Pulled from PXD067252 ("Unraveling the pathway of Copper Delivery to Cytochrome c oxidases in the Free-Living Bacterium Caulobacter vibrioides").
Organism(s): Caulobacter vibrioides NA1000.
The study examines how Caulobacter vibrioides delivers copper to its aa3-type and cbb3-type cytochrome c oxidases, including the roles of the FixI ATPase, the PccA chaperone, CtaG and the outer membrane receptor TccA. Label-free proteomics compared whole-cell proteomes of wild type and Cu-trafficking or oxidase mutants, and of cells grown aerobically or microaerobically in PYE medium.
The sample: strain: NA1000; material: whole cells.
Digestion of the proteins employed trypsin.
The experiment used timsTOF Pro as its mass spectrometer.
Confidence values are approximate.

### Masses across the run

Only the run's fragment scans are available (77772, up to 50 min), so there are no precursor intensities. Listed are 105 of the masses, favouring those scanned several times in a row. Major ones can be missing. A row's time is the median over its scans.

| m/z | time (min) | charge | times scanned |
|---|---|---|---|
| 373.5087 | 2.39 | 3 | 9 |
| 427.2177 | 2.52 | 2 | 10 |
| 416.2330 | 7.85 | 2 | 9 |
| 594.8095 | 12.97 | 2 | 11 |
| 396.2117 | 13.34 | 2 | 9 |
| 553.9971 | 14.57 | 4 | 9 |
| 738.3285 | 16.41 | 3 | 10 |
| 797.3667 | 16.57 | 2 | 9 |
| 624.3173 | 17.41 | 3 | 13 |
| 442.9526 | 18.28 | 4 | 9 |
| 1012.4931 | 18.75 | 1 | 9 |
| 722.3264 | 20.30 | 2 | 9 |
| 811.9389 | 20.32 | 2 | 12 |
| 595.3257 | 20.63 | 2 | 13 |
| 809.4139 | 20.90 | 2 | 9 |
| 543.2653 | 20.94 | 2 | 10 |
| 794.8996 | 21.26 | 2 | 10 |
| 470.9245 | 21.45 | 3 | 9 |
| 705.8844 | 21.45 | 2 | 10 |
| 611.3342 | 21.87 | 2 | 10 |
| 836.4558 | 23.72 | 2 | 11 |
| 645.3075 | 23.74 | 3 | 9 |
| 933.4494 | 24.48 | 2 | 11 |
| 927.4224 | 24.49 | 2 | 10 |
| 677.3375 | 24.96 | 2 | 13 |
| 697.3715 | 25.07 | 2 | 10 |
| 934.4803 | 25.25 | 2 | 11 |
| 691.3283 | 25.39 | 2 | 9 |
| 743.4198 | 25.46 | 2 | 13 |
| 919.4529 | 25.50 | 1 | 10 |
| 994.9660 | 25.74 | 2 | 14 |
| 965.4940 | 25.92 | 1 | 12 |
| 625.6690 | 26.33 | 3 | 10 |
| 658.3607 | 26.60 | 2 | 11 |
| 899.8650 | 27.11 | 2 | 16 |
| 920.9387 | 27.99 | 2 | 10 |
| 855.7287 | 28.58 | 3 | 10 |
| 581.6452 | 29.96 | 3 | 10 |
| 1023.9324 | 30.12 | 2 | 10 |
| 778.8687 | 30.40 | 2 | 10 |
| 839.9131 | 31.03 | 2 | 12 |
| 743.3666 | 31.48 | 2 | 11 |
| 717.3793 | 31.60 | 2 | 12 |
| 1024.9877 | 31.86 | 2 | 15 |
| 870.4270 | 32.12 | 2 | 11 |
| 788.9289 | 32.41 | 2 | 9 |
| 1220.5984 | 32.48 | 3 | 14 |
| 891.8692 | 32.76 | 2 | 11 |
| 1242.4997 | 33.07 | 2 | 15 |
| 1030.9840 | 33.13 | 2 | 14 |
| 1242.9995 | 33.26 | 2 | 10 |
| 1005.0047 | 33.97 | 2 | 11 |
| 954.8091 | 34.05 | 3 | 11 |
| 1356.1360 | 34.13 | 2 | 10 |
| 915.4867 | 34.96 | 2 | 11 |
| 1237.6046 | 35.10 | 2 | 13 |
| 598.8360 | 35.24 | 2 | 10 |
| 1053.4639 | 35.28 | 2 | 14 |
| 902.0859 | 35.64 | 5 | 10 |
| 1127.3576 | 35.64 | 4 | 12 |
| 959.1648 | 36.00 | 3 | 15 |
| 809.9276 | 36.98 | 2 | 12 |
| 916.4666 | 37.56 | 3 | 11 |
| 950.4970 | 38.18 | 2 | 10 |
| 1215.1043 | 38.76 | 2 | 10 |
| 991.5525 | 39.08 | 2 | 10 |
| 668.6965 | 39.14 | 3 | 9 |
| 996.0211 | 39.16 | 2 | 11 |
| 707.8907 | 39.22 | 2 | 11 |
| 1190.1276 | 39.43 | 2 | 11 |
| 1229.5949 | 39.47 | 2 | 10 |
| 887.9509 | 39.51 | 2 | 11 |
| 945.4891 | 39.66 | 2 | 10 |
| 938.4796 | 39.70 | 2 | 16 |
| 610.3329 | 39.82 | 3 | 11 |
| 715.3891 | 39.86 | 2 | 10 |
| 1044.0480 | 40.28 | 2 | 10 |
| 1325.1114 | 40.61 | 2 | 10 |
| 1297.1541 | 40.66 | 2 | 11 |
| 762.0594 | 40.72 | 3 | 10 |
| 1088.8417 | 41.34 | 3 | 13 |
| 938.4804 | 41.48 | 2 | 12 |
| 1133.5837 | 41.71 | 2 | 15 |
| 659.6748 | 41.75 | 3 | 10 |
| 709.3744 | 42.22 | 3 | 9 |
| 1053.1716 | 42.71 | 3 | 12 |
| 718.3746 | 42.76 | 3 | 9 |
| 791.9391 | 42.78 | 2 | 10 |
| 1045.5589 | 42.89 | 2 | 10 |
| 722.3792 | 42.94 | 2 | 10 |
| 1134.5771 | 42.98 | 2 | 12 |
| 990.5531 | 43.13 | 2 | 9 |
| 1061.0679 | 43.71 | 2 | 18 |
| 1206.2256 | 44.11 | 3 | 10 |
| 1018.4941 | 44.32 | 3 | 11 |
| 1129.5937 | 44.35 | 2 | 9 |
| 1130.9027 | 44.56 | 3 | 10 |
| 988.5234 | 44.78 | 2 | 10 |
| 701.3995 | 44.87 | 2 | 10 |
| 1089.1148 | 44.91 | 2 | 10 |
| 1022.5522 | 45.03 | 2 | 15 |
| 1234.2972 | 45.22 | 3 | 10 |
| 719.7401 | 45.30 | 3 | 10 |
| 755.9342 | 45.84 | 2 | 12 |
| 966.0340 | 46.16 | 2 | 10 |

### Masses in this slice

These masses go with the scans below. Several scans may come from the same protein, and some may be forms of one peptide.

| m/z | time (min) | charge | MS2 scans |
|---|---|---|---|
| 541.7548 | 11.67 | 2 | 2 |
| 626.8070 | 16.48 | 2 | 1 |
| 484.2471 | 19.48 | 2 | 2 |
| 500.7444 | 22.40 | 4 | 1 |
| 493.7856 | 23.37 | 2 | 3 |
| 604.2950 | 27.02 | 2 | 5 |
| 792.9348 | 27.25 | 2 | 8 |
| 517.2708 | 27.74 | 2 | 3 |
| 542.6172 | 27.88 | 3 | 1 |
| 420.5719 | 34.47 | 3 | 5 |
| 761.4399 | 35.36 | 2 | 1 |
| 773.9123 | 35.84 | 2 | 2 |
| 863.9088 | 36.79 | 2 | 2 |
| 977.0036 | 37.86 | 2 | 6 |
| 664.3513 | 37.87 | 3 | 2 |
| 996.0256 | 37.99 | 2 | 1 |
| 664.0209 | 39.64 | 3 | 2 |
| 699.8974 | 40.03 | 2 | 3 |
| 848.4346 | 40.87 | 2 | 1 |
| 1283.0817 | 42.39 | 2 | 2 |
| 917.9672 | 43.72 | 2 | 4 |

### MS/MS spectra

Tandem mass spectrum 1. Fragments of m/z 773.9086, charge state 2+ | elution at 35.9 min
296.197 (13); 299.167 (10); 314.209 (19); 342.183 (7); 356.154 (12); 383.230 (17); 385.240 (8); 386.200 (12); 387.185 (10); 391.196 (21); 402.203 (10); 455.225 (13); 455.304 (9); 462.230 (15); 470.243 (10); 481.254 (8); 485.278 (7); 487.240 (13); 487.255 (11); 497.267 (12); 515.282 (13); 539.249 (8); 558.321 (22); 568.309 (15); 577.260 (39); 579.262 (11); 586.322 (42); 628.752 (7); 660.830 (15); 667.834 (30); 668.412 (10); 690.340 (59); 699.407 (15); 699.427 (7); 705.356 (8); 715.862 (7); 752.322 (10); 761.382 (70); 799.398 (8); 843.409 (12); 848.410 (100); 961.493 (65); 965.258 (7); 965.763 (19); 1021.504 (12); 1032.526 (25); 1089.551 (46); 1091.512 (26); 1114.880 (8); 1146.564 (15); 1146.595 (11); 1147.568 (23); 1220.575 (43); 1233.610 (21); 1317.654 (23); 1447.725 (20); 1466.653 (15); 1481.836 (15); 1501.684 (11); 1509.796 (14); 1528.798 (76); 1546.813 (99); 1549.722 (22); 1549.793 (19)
Likeliest peptide: VLTSGGALSALDATDR
Reliability: 0.99
From: PF03932 family protein CutC (cutC, B8GZC1)
Assigned peaks:
296.197: b3-H2O
314.209: b3
383.230: b4-H2O
387.185: internal-SALD
391.196: y3
462.230: y4
481.254: y9²⁺
497.267: b6-H2O
515.282: b6
558.321: a7
568.309: b7-H2O
577.260: y5
586.322: b7
667.834: y14²⁺
690.340: y6
699.407: b8
715.862: y15-NH3²⁺
761.382: y7
848.410: y8
961.493: y9
1032.526: y10
1089.551: y11
1146.564: y12
1233.610: y13
1317.654: y14-NH3
1447.725: y15
1546.813: precursor

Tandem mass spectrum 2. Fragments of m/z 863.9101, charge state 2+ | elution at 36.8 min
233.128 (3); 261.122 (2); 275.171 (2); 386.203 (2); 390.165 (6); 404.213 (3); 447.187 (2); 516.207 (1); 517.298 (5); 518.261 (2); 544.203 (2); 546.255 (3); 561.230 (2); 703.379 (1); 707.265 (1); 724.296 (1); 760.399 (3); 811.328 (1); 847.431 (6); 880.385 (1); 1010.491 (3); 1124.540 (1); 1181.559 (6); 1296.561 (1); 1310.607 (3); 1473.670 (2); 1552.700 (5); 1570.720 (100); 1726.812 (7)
Likeliest peptide: GVPYEGNYSGWLEQK
Reliability: 0.99
From: Energy-dependent translational throttle protein EttA (ettA, A0A0H3CA59)
Assigned peaks:
233.128: internal-PY-CO
261.122: internal-PY
275.171: y2
386.203: y3-H2O
390.165: internal-PYE
404.213: y3
447.187: internal-PYEG
517.298: y4
518.261: a5
546.255: b5
561.230: internal-PYEGN
703.379: y5
724.296: internal-PYEGNY
760.399: y6
847.431: y7
880.385: b8
1010.491: y8
1124.540: y9
1181.559: y10
1310.607: y11
1473.670: y12
1552.700: y13-H2O
1570.720: y13
1726.812: precursor

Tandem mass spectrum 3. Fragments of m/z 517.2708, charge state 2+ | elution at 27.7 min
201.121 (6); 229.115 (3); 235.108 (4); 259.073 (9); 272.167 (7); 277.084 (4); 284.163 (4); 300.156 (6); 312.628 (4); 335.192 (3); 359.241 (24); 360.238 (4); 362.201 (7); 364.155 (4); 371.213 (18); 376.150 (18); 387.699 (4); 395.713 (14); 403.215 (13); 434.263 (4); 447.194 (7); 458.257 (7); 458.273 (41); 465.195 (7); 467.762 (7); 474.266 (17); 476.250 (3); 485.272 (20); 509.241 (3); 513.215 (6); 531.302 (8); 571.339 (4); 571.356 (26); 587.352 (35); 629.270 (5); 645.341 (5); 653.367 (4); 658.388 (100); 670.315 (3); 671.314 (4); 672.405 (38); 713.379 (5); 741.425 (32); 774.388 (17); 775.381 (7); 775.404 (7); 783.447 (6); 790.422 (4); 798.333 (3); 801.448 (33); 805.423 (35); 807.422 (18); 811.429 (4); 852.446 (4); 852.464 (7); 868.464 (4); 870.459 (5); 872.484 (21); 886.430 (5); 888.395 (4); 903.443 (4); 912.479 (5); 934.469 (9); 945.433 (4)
Likeliest peptide: VEM[+15.9949]AIDALR
Reliability: 0.99
From: Energy-dependent translational throttle protein EttA (ettA, A0A0H3CA59)
Assigned peaks:
201.121: a2
229.115: b2
300.156: internal-AID
359.241: y3
371.213: y7-CH4SO²⁺
376.150: b3
403.215: y7²⁺
447.194: b4
474.266: y4
485.272: precursor-CH4SO²⁺
587.352: y5
658.388: y6
741.425: y7-CH4SO
805.423: y7
934.469: y8

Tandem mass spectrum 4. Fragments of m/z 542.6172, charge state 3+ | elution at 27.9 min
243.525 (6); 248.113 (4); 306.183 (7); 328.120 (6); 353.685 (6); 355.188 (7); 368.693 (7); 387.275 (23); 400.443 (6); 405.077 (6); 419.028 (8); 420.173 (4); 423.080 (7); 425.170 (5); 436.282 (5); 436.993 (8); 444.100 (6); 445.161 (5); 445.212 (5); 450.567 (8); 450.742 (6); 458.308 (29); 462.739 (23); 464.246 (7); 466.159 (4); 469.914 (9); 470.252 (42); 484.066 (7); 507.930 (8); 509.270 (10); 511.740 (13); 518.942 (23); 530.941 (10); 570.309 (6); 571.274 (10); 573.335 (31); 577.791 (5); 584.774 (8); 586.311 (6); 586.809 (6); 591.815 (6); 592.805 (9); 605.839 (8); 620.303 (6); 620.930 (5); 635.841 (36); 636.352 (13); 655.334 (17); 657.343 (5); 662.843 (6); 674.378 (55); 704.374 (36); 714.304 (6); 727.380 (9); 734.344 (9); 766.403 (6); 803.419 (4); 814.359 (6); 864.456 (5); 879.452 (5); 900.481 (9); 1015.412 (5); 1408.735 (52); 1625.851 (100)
Likeliest peptide: AFHVRDPETDALVR
Reliability: 0.99
From: PSK-family transcription factor (CCNA_00676, A0A0H3C609)
Assigned peaks:
387.275: y3
450.742: y8²⁺
458.308: y4
469.914: y12³⁺
518.942: y13³⁺
573.335: y5
577.791: y10-NH3²⁺
584.774: b10²⁺
586.311: y10²⁺
586.809: y10²⁺ 13C
620.303: b11²⁺
635.841: y11²⁺
674.378: y6
704.374: y12²⁺
803.419: y7
900.481: y8
1625.851: precursor

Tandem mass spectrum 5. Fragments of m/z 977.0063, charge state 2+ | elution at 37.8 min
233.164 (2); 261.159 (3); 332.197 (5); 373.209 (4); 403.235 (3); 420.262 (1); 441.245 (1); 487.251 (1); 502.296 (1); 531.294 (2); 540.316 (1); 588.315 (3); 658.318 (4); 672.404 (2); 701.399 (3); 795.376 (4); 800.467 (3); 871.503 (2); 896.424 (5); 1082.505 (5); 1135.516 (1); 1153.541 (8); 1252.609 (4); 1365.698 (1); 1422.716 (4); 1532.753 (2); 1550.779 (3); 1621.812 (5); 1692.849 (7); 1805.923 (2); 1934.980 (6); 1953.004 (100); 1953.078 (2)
Likeliest peptide: FLAAQGLVAWTHGNNPEK
Reliability: 0.99
From: Small ribosomal subunit protein bS16 (rpsP, B8GVS9)
Assigned peaks:
233.164: a2
261.159: b2
332.197: b3
373.209: y3
403.235: b4
487.251: y4
531.294: b5
588.315: b6
658.318: y6
701.399: b7
795.376: y7
800.467: b8
871.503: b9
896.424: y8
1082.505: y9
1153.541: y10
1252.609: y11
1365.698: y12
1422.716: y13
1532.753: y14-H2O
1550.779: y14
1621.812: y15
1692.849: y16
1805.923: y17
1953.004: precursor

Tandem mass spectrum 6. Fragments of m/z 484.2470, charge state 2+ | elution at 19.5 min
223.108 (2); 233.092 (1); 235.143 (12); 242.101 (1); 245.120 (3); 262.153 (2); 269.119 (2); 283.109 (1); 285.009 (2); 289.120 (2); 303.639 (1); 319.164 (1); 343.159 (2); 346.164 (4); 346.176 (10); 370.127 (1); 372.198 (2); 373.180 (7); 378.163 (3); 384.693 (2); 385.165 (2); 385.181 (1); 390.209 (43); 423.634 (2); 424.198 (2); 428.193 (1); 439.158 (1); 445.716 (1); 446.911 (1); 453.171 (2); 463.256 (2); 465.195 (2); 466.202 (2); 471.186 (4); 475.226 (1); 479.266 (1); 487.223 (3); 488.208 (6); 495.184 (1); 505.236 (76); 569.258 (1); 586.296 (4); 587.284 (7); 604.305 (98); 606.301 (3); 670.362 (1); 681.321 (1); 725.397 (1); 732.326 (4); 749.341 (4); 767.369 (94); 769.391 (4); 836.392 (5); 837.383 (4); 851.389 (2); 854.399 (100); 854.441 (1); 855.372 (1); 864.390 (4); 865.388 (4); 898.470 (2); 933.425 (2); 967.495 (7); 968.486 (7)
Likeliest peptide: LSYVDQSR
Reliability: 0.99
From: Energy-dependent translational throttle protein EttA (ettA, A0A0H3CA59)
Assigned peaks:
262.153: y2
343.159: internal-VDQ
346.176: b3-H2O
372.198: y3-H2O
373.180: y3-NH3
378.163: internal-YVD
390.209: y3
463.256: b4
465.195: internal-SYVD
487.223: y4-H2O
488.208: y4-NH3
505.236: y4
586.296: y5-H2O
587.284: y5-NH3
604.305: y5
767.369: y6
836.392: y7-H2O
837.383: y7-NH3
854.399: y7

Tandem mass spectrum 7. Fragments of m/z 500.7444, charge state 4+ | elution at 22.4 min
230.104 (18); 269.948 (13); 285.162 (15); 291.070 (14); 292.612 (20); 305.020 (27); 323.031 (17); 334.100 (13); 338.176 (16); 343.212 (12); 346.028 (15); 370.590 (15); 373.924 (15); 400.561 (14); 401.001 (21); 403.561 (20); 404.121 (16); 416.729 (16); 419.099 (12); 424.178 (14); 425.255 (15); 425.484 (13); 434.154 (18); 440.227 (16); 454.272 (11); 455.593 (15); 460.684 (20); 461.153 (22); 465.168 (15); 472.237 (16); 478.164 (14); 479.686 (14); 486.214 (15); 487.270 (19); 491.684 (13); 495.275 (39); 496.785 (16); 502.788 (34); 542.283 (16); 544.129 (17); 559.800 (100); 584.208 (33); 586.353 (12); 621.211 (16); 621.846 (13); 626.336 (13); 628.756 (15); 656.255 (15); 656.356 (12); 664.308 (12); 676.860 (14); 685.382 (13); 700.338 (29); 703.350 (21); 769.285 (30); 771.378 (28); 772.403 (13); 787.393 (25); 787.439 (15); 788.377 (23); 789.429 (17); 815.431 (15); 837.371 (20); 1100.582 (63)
Likeliest peptide: C[+57.0215]PPNDANIESLSGGEKRR
Reliability: 0.90
From: Energy-dependent translational throttle protein EttA (ettA, A0A0H3CA59)
Assigned peaks:
424.178: internal-PPND
495.275: y9²⁺
559.800: y10²⁺
584.208: b5
685.382: y6-NH3
769.285: b7
772.403: y7-NH3
789.429: y7
1100.582: y10-H2O

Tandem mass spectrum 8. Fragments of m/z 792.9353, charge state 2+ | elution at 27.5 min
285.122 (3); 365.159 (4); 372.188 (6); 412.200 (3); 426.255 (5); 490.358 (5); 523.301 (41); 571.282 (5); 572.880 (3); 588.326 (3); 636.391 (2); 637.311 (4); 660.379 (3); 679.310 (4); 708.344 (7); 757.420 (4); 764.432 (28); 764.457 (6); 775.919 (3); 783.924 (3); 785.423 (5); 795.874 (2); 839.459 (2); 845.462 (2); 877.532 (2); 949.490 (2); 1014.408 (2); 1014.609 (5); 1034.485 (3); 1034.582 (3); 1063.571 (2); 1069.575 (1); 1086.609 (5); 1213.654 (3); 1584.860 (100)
Likeliest peptide: AAQTQAHIQIPPGPR
Reliability: 0.99
From: Energy-dependent translational throttle protein EttA (ettA, A0A0H3CA59)
Assigned peaks:
372.188: b4
426.255: y4
523.301: y5
571.282: b6
636.391: y6
708.344: b7
757.420: y14²⁺
764.432: y7
783.924: precursor-H2O²⁺
877.532: y8
949.490: b9
1584.860: precursor

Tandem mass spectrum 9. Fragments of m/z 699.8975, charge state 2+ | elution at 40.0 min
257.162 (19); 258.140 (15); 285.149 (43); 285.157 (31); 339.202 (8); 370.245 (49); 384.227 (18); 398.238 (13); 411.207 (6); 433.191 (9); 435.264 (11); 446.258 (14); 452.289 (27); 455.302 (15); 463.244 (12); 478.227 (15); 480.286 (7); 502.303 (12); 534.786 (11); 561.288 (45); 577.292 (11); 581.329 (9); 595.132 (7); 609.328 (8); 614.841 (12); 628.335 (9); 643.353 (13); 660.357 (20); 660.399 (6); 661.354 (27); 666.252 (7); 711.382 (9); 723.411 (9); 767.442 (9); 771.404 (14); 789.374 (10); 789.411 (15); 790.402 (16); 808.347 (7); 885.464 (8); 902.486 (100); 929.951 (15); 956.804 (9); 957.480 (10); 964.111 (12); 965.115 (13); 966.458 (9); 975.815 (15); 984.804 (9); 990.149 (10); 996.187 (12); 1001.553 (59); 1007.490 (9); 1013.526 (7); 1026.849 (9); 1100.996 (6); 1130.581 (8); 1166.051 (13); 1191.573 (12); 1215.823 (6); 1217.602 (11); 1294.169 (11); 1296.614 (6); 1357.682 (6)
Likeliest peptide: LGNLVLEVN[+0.9840]GLEK
Reliability: 0.99
From: Energy-dependent translational throttle protein EttA (ettA, A0A0H3CA59)
Assigned peaks:
257.162: a3
258.140: y2-H2O
285.157: b3
370.245: a4
384.227: internal-GNLV
398.238: b4
446.258: y4
480.286: b5-NH3
561.288: y5
614.841: y11²⁺
643.353: y12²⁺
660.357: y6
789.411: y7
885.464: y8-NH3
902.486: y8
1001.553: y9

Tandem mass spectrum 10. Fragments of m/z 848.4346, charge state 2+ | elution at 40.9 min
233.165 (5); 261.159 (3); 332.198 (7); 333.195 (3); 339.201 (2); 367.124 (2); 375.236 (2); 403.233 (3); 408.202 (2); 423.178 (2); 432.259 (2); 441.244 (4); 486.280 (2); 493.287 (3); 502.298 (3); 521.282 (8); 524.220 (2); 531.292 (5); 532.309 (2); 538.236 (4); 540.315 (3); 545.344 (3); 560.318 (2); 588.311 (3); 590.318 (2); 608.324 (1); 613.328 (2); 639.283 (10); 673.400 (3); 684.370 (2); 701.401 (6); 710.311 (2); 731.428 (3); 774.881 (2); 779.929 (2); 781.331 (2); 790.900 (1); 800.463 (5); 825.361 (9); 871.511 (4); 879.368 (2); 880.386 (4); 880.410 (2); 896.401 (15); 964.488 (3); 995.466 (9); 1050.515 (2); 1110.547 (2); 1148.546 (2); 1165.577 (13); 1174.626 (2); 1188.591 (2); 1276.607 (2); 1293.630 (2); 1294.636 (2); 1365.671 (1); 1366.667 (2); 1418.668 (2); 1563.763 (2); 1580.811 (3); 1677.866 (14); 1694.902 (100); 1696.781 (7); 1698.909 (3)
Compared with scan 5, this peptide measures about 257.14 Da lighter. Shared peaks include scan 5's b2, b3, b4, b5, b6, b7, b8 and b9. Shifted by that mass: scan 5's y7 to 538.236 (y5 here), y8 to 639.283 (y6 here), y9 to 825.361 (y7 here), y10 to 896.401 (y8 here), y11 to 995.466 (y9 here).
Likeliest peptide: FLAAQGLVAWTHGNNP
Reliability: 0.99
From: Small ribosomal subunit protein bS16 (rpsP, B8GVS9)
Assigned peaks:
233.165: a2
261.159: b2
332.198: b3
375.236: a4
403.233: b4
531.292: b5
538.236: y5
560.318: a6
588.311: b6
639.283: y6
673.400: a7
684.370: b7-NH3
701.401: b7
790.900: b15²⁺
800.463: b8
825.361: y7
871.511: b9
879.368: y8-NH3
896.401: y8
995.466: y9
1148.546: y11-NH3
1165.577: y11
1276.607: y12-NH3
1293.630: y12
1294.636: y12 13C
1418.668: y14-NH3
1563.763: b15-NH3
1580.811: b15

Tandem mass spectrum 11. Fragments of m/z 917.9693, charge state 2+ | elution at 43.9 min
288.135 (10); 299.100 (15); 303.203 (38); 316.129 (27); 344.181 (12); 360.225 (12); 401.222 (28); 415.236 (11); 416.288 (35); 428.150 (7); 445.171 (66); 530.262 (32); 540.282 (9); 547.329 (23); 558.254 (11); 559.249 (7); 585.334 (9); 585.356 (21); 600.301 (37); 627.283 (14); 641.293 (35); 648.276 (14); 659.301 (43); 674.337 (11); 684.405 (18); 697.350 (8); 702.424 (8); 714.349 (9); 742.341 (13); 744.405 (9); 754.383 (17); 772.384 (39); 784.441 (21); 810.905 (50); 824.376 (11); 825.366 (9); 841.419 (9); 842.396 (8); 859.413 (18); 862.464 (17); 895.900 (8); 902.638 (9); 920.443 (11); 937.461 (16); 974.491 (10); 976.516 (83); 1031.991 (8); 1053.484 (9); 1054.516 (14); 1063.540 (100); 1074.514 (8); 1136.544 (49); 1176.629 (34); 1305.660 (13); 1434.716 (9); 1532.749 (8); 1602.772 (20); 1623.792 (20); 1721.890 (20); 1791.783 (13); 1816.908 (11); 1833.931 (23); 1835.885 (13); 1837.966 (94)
Likeliest peptide: TIWEEISGGTDVMIVGK
Reliability: 0.99
From: Energy-dependent translational throttle protein EttA (ettA, A0A0H3CA59)
Assigned peaks:
288.135: internal-WE-CO
303.203: y3
316.129: internal-WE
401.222: b3
416.288: y4
445.171: internal-WEE
530.262: b4
547.329: y5
558.254: internal-IWEE
641.293: b5-H2O
659.301: b5
744.405: y7-NH3
754.383: b6-H2O
772.384: b6
810.905: y15²⁺
841.419: b7-H2O
859.413: b7
862.464: y8
976.516: y10
1063.540: y11
1074.514: b10
1176.629: y12
1305.660: y13
1434.716: y14
1532.749: b14
1602.772: y15-H2O

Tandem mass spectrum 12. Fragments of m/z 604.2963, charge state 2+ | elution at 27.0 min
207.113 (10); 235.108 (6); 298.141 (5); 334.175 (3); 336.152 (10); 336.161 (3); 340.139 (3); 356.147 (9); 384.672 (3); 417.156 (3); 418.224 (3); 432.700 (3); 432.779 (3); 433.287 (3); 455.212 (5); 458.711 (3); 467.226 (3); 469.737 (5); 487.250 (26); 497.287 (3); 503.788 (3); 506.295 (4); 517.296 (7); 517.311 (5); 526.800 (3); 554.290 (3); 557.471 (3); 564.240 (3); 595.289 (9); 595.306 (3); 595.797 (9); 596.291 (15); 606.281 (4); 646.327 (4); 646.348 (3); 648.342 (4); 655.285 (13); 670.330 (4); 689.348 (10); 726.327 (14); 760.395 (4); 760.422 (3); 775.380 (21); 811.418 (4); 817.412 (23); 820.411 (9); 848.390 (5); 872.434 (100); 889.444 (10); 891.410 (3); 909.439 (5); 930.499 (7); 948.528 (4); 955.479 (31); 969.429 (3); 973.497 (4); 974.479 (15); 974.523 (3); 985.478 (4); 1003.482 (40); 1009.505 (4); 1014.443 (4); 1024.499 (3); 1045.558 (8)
Likeliest peptide: SFTPEEVEAAK
Reliability: 0.99
From: Protein FlbE (flbE, Q04953)
Assigned peaks:
207.113: a2
235.108: b2
336.152: b3
356.147: internal-PEE
418.224: y4
455.212: internal-PEEV
487.250: y9²⁺
517.296: y5
595.289: precursor-H2O²⁺
646.348: y6
775.380: y7
872.434: y8
955.479: y9-H2O
973.497: y9

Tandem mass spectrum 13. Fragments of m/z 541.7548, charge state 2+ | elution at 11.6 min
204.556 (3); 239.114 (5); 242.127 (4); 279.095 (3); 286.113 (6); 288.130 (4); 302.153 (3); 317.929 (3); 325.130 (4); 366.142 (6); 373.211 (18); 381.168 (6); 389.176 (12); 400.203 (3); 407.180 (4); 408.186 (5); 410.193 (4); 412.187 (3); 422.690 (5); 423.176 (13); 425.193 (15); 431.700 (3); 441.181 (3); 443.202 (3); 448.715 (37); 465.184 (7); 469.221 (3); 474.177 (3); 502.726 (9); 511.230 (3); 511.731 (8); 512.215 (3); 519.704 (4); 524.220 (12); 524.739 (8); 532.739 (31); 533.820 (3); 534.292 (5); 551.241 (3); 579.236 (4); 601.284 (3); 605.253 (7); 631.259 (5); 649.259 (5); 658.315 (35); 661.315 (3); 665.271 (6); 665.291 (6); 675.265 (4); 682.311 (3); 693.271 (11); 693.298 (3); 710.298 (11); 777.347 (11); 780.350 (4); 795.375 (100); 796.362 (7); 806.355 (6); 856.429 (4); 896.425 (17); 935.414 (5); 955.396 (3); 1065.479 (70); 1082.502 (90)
Against scan 5, the neutral mass is about 870.50 Da lighter. Shared peaks include scan 5's y3, y6, y7 and y8.
Likeliest peptide: WTHGNNPEK
Reliability: 0.99
From: Small ribosomal subunit protein bS16 (rpsP, B8GVS9)
Assigned peaks:
239.114: internal-TH
286.113: internal-GNN
288.130: b2
373.211: y3
407.180: b3-H2O
423.176: internal-HGNN
425.193: b3
448.715: y8²⁺
532.739: precursor-H2O²⁺
579.236: b5-NH3
601.284: y5
658.315: y6
693.271: b6-NH3
710.298: b6
795.375: y7
896.425: y8
1082.502: precursor

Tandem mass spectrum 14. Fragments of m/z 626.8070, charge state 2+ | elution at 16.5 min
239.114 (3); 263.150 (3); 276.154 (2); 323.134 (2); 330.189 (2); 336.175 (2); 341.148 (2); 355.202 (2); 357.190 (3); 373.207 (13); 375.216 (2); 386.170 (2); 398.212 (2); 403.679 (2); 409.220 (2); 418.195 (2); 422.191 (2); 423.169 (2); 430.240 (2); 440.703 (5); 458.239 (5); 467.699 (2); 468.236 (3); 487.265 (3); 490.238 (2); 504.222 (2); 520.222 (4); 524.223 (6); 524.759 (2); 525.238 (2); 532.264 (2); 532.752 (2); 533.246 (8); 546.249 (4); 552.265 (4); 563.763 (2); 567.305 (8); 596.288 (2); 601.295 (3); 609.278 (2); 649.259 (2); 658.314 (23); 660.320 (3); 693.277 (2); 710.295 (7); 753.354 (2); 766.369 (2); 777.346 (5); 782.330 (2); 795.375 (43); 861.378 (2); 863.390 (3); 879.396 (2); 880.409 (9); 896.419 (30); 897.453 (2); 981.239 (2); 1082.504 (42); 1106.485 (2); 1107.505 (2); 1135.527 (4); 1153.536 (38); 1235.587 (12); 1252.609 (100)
Against scan 13, the neutral mass is about 170.10 Da heavier. Recurring here: that scan's y3, y5, y6, y7 and y8. Shifted by that mass: scan 13's b2 to 458.239 (b4 here), b6 to 880.409 (b8 here).
Likeliest peptide: VAWTHGNNPEK
Reliability: 0.99
From: Small ribosomal subunit protein bS16 (rpsP, B8GVS9)
Assigned peaks:
239.114: internal-TH
276.154: y2
323.134: internal-NPE-H2O
341.148: internal-NPE
355.202: y3-H2O
357.190: b3
373.207: y3
430.240: a4
440.703: b8²⁺
458.239: b4
532.752: y9-H2O²⁺
533.246: y9-NH3²⁺
601.295: y5
658.314: y6
766.369: b7
795.375: y7
863.390: b8-NH3
879.396: y8-NH3
880.409: b8
896.419: y8
1082.504: y9
1106.485: b10
1135.527: y10-H2O
1153.536: y10
1252.609: precursor

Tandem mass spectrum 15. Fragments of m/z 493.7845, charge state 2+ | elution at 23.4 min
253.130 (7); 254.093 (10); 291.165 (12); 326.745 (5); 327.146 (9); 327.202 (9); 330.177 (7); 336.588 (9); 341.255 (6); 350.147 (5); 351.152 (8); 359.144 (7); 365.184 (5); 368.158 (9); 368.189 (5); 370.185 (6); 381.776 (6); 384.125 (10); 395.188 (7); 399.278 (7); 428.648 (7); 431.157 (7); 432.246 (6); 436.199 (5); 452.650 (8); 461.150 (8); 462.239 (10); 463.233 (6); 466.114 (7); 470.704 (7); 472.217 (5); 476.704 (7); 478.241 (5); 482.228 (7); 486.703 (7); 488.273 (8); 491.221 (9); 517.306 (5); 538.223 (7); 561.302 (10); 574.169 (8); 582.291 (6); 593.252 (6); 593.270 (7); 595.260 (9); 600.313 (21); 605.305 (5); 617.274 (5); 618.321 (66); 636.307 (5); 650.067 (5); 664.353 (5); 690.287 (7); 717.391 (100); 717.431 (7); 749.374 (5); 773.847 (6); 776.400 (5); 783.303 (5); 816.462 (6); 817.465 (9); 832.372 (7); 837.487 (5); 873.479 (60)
Likeliest peptide: IGVVGVNGSGK
Reliability: 0.99
From: Energy-dependent translational throttle protein EttA (ettA, A0A0H3CA59)
Assigned peaks:
291.165: y3
330.177: y4-H2O
462.239: y5
561.302: y6
600.313: y7-H2O
618.321: y7
717.391: y8
816.462: y9
873.479: y10

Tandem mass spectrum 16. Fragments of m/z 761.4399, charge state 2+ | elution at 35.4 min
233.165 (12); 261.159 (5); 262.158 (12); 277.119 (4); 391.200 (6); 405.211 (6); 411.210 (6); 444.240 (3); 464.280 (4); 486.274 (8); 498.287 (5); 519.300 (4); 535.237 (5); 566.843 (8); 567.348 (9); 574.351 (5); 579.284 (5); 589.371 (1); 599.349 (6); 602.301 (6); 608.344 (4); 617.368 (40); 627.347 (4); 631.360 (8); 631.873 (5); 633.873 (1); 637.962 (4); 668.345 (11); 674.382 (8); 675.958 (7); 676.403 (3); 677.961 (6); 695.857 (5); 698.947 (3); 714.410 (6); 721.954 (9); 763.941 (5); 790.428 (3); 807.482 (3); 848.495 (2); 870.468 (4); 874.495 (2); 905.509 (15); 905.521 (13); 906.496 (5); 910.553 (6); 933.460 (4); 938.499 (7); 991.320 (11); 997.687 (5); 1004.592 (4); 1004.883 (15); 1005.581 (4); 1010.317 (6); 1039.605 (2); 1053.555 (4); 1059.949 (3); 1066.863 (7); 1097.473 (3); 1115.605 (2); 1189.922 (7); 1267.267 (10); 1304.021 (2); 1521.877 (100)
Likeliest peptide: FIEKVGTYNPLLK
Reliability: 0.99
From: Small ribosomal subunit protein bS16 (rpsP, B8GVS9)
Assigned peaks:
233.165: a2
261.159: b2
566.843: y10²⁺
567.348: y5-NH3
589.371: a5
599.349: b5-H2O
617.368: b5
631.360: y11²⁺
674.382: b6
848.495: y7
905.509: y8
938.499: b8
1004.592: y9
1521.877: precursor

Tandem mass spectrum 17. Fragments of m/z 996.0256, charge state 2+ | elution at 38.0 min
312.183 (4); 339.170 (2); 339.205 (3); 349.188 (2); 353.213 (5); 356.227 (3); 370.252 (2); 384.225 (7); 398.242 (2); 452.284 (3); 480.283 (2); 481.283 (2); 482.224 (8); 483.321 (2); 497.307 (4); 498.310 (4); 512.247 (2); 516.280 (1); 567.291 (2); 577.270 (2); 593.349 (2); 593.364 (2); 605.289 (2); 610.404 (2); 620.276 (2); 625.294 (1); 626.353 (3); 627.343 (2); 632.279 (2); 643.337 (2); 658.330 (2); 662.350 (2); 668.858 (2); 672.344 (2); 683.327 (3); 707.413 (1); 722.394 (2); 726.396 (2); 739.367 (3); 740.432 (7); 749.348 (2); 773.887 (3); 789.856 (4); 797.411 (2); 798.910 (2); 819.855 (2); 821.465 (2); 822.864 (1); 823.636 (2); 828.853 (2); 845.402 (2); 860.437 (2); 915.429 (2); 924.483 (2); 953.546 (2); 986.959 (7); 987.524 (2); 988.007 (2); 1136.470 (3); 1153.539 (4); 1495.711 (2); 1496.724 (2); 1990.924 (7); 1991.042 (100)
Likeliest peptide: LGNLVLEVN[+0.9840]GLEKEYGDK
Reliability: 0.65
From: Energy-dependent translational throttle protein EttA (ettA, A0A0H3CA59), if the peptide is right
Assigned peaks:
398.242: b4
480.283: b5-NH3
482.224: y4
497.307: b5
577.270: y10²⁺
593.364: b6-NH3
610.404: b6
722.394: b7-NH3
739.367: y6
797.411: y14²⁺
821.465: b8-NH3
953.546: b9
987.524: precursor-NH3²⁺
1153.539: y10
1991.042: precursor

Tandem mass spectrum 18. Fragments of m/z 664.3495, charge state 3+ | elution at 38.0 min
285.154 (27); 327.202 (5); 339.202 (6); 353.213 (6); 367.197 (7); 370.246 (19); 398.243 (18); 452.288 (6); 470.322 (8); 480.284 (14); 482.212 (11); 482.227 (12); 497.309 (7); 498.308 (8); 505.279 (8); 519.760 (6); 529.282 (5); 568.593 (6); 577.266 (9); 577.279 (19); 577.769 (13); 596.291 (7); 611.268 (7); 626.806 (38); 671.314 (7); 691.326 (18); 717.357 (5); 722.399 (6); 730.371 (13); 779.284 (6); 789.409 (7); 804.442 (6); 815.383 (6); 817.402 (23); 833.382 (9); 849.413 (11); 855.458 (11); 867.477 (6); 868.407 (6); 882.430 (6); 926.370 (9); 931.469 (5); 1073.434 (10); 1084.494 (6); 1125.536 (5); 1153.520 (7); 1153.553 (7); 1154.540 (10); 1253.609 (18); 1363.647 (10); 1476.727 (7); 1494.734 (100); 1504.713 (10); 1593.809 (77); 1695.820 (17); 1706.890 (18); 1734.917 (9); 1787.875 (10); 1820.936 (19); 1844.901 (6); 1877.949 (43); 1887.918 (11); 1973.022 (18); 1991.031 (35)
Relative to scan 9, this peptide measures about 592.25 Da heavier. Recurring here: scan 9's b3 and b4. Shifted by that mass: that scan's y5 to 1153.553 (y10 here), y8 to 1494.734 (y13 here), y9 to 1593.809 (y14 here).
Likeliest peptide: LGNLVLEVN[+0.9840]GLEKEYGDK
Reliability: 0.99
From: Energy-dependent translational throttle protein EttA (ettA, A0A0H3CA59)
Assigned peaks:
285.154: b3
327.202: internal-NLV
370.246: a4
398.243: b4
480.284: b5-NH3
482.227: y4
497.309: b5
519.760: y9²⁺
577.266: y10²⁺
611.268: y5
626.806: y11²⁺
691.326: y12²⁺
722.399: b7-NH3
868.407: y7
1153.553: y10
1363.647: y12-H2O
1476.727: y13-H2O
1494.734: y13
1593.809: y14
1706.890: y15
1820.936: y16
1844.901: b17
1877.949: y17
1991.031: precursor

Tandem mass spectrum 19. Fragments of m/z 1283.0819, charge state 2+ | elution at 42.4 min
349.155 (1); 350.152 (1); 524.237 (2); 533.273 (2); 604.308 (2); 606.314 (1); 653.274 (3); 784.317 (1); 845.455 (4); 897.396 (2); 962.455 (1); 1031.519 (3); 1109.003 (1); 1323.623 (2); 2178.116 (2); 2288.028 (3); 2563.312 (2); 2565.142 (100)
Likeliest peptide: YNALAAQLGEEYTDELMEEM[+15.9949]TK
Reliability: 0.98
From: Energy-dependent translational throttle protein EttA (ettA, A0A0H3CA59)
Assigned peaks:
349.155: b3
524.237: y4
533.273: b5
604.308: b6
653.274: y5
784.317: y6
845.455: b8
897.396: y7
962.455: y8-CH4SO
1031.519: b10
1109.003: y19²⁺
1323.623: b12
2288.028: y20
2565.142: precursor

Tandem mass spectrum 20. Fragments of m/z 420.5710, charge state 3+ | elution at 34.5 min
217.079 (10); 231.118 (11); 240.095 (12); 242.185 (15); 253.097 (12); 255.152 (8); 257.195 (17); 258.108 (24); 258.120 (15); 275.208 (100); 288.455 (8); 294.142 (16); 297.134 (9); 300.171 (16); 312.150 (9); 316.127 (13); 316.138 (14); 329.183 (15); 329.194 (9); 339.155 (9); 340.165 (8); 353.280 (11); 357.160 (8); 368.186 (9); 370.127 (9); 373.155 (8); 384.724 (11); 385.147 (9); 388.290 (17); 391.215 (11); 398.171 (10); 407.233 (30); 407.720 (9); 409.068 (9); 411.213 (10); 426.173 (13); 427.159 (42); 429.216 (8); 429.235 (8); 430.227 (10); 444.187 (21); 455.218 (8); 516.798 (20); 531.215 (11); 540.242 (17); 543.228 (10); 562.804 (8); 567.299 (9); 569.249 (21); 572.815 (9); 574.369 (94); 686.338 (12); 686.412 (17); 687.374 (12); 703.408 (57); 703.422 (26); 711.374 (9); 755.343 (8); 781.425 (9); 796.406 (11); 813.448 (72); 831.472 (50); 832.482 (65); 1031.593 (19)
Likeliest peptide: VESIQEWLKK
Reliability: 0.99
From: Small ribosomal subunit protein bS16 (rpsP, B8GVS9)
Assigned peaks:
275.208: y2
329.183: internal-SIQ
388.290: y3
407.233: y6-H2O²⁺
407.720: y6-NH3²⁺
429.216: internal-EWL
429.235: b4
444.187: internal-QEW
574.369: y4
686.338: b6
703.408: y5
831.472: y6
1031.593: y8

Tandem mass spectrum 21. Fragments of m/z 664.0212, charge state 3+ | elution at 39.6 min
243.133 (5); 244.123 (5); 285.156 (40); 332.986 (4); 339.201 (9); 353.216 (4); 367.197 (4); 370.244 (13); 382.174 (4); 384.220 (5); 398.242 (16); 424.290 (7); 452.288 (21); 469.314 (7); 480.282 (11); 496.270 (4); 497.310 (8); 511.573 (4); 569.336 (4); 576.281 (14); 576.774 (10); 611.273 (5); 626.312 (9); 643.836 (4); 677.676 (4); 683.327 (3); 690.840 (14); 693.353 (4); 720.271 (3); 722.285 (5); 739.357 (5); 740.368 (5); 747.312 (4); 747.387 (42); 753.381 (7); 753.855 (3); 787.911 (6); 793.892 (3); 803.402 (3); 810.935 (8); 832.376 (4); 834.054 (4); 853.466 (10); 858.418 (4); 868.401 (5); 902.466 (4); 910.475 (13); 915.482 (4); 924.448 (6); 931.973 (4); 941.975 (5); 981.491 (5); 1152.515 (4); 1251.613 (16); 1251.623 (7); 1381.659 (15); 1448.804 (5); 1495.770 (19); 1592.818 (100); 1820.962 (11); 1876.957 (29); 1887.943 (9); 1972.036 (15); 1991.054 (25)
Against scan 18, the neutral mass is about 0.98 Da lighter. The peaks in common include that scan's b3, b4, b5, y5 and y7. Moved by the same mass, divided by the ion's charge: that scan's y10²⁺ to 576.774, y11²⁺ to 626.312, y12²⁺ to 690.840, y14 to 1592.818, y17 to 1876.957.
Likeliest peptide: LGNLVLEVNGLEKEYGDK
Reliability: 0.99
From: Energy-dependent translational throttle protein EttA (ettA, A0A0H3CA59)
Assigned peaks:
243.133: internal-LE
285.156: b3
370.244: a4
398.242: b4
469.314: a5
480.282: b5-NH3
497.310: b5
576.774: y10²⁺
611.273: y5
626.312: y11²⁺
690.840: y12²⁺
739.357: y6
747.387: y13²⁺
787.911: y14-H2O²⁺
853.466: y15²⁺
868.401: y7
910.475: y16²⁺
981.491: y8
1251.623: y11
1592.818: y14
1876.957: y17

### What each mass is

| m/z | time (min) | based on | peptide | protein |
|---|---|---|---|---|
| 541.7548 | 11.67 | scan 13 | WTHGNNPEK | rpsP |
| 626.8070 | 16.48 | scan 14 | VAWTHGNNPEK | rpsP |
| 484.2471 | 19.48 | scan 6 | LSYVDQSR | ettA |
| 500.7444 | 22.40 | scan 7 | C[+57.0215]PPNDANIESLSGGEKRR | ettA |
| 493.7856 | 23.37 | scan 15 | IGVVGVNGSGK | ettA |
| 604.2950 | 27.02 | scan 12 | SFTPEEVEAAK | flbE |
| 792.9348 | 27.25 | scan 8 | AAQTQAHIQIPPGPR | ettA |
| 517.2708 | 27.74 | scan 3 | VEM[+15.9949]AIDALR | ettA |
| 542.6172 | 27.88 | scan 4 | AFHVRDPETDALVR | PSK-family transcription factor (A0A0H3C609) |
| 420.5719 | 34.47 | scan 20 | VESIQEWLKK | rpsP |
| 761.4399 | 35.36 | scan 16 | FIEKVGTYNPLLK | rpsP |
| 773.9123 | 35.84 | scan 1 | VLTSGGALSALDATDR | cutC |
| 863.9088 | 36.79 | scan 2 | GVPYEGNYSGWLEQK | ettA |
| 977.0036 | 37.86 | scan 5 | FLAAQGLVAWTHGNNPEK | rpsP |
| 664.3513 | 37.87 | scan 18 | LGNLVLEVN[+0.9840]GLEKEYGDK | ettA |
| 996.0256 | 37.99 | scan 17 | LGNLVLEVN[+0.9840]GLEKEYGDK (uncertain) | ettA, if the peptide is right |
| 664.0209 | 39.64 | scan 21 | LGNLVLEVNGLEKEYGDK | ettA |
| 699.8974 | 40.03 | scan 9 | LGNLVLEVN[+0.9840]GLEK | ettA |
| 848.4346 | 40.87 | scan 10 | FLAAQGLVAWTHGNNP | rpsP |
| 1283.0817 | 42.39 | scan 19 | YNALAAQLGEEYTDELMEEM[+15.9949]TK | ettA |
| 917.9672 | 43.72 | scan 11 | TIWEEISGGTDVMIVGK | ettA |

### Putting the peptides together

- Scans 2, 3, 6, 7, 8, 9, 11, 15, 18, 19 and 21: 10 peptides of Energy-dependent translational throttle protein EttA (ettA, A0A0H3CA59). These scans cover residues 36-46, 104-125, 142-168, 235-249, 304-336, 388-395 and 403-419 of its 555 residues. Scan 17 may belong here too.
- Scans 5, 10, 13, 14, 16 and 20: 6 peptides of Small ribosomal subunit protein bS16 (rpsP, B8GVS9). These scans cover residues 32-44, 55-64 and 75-92 of its 165 residues.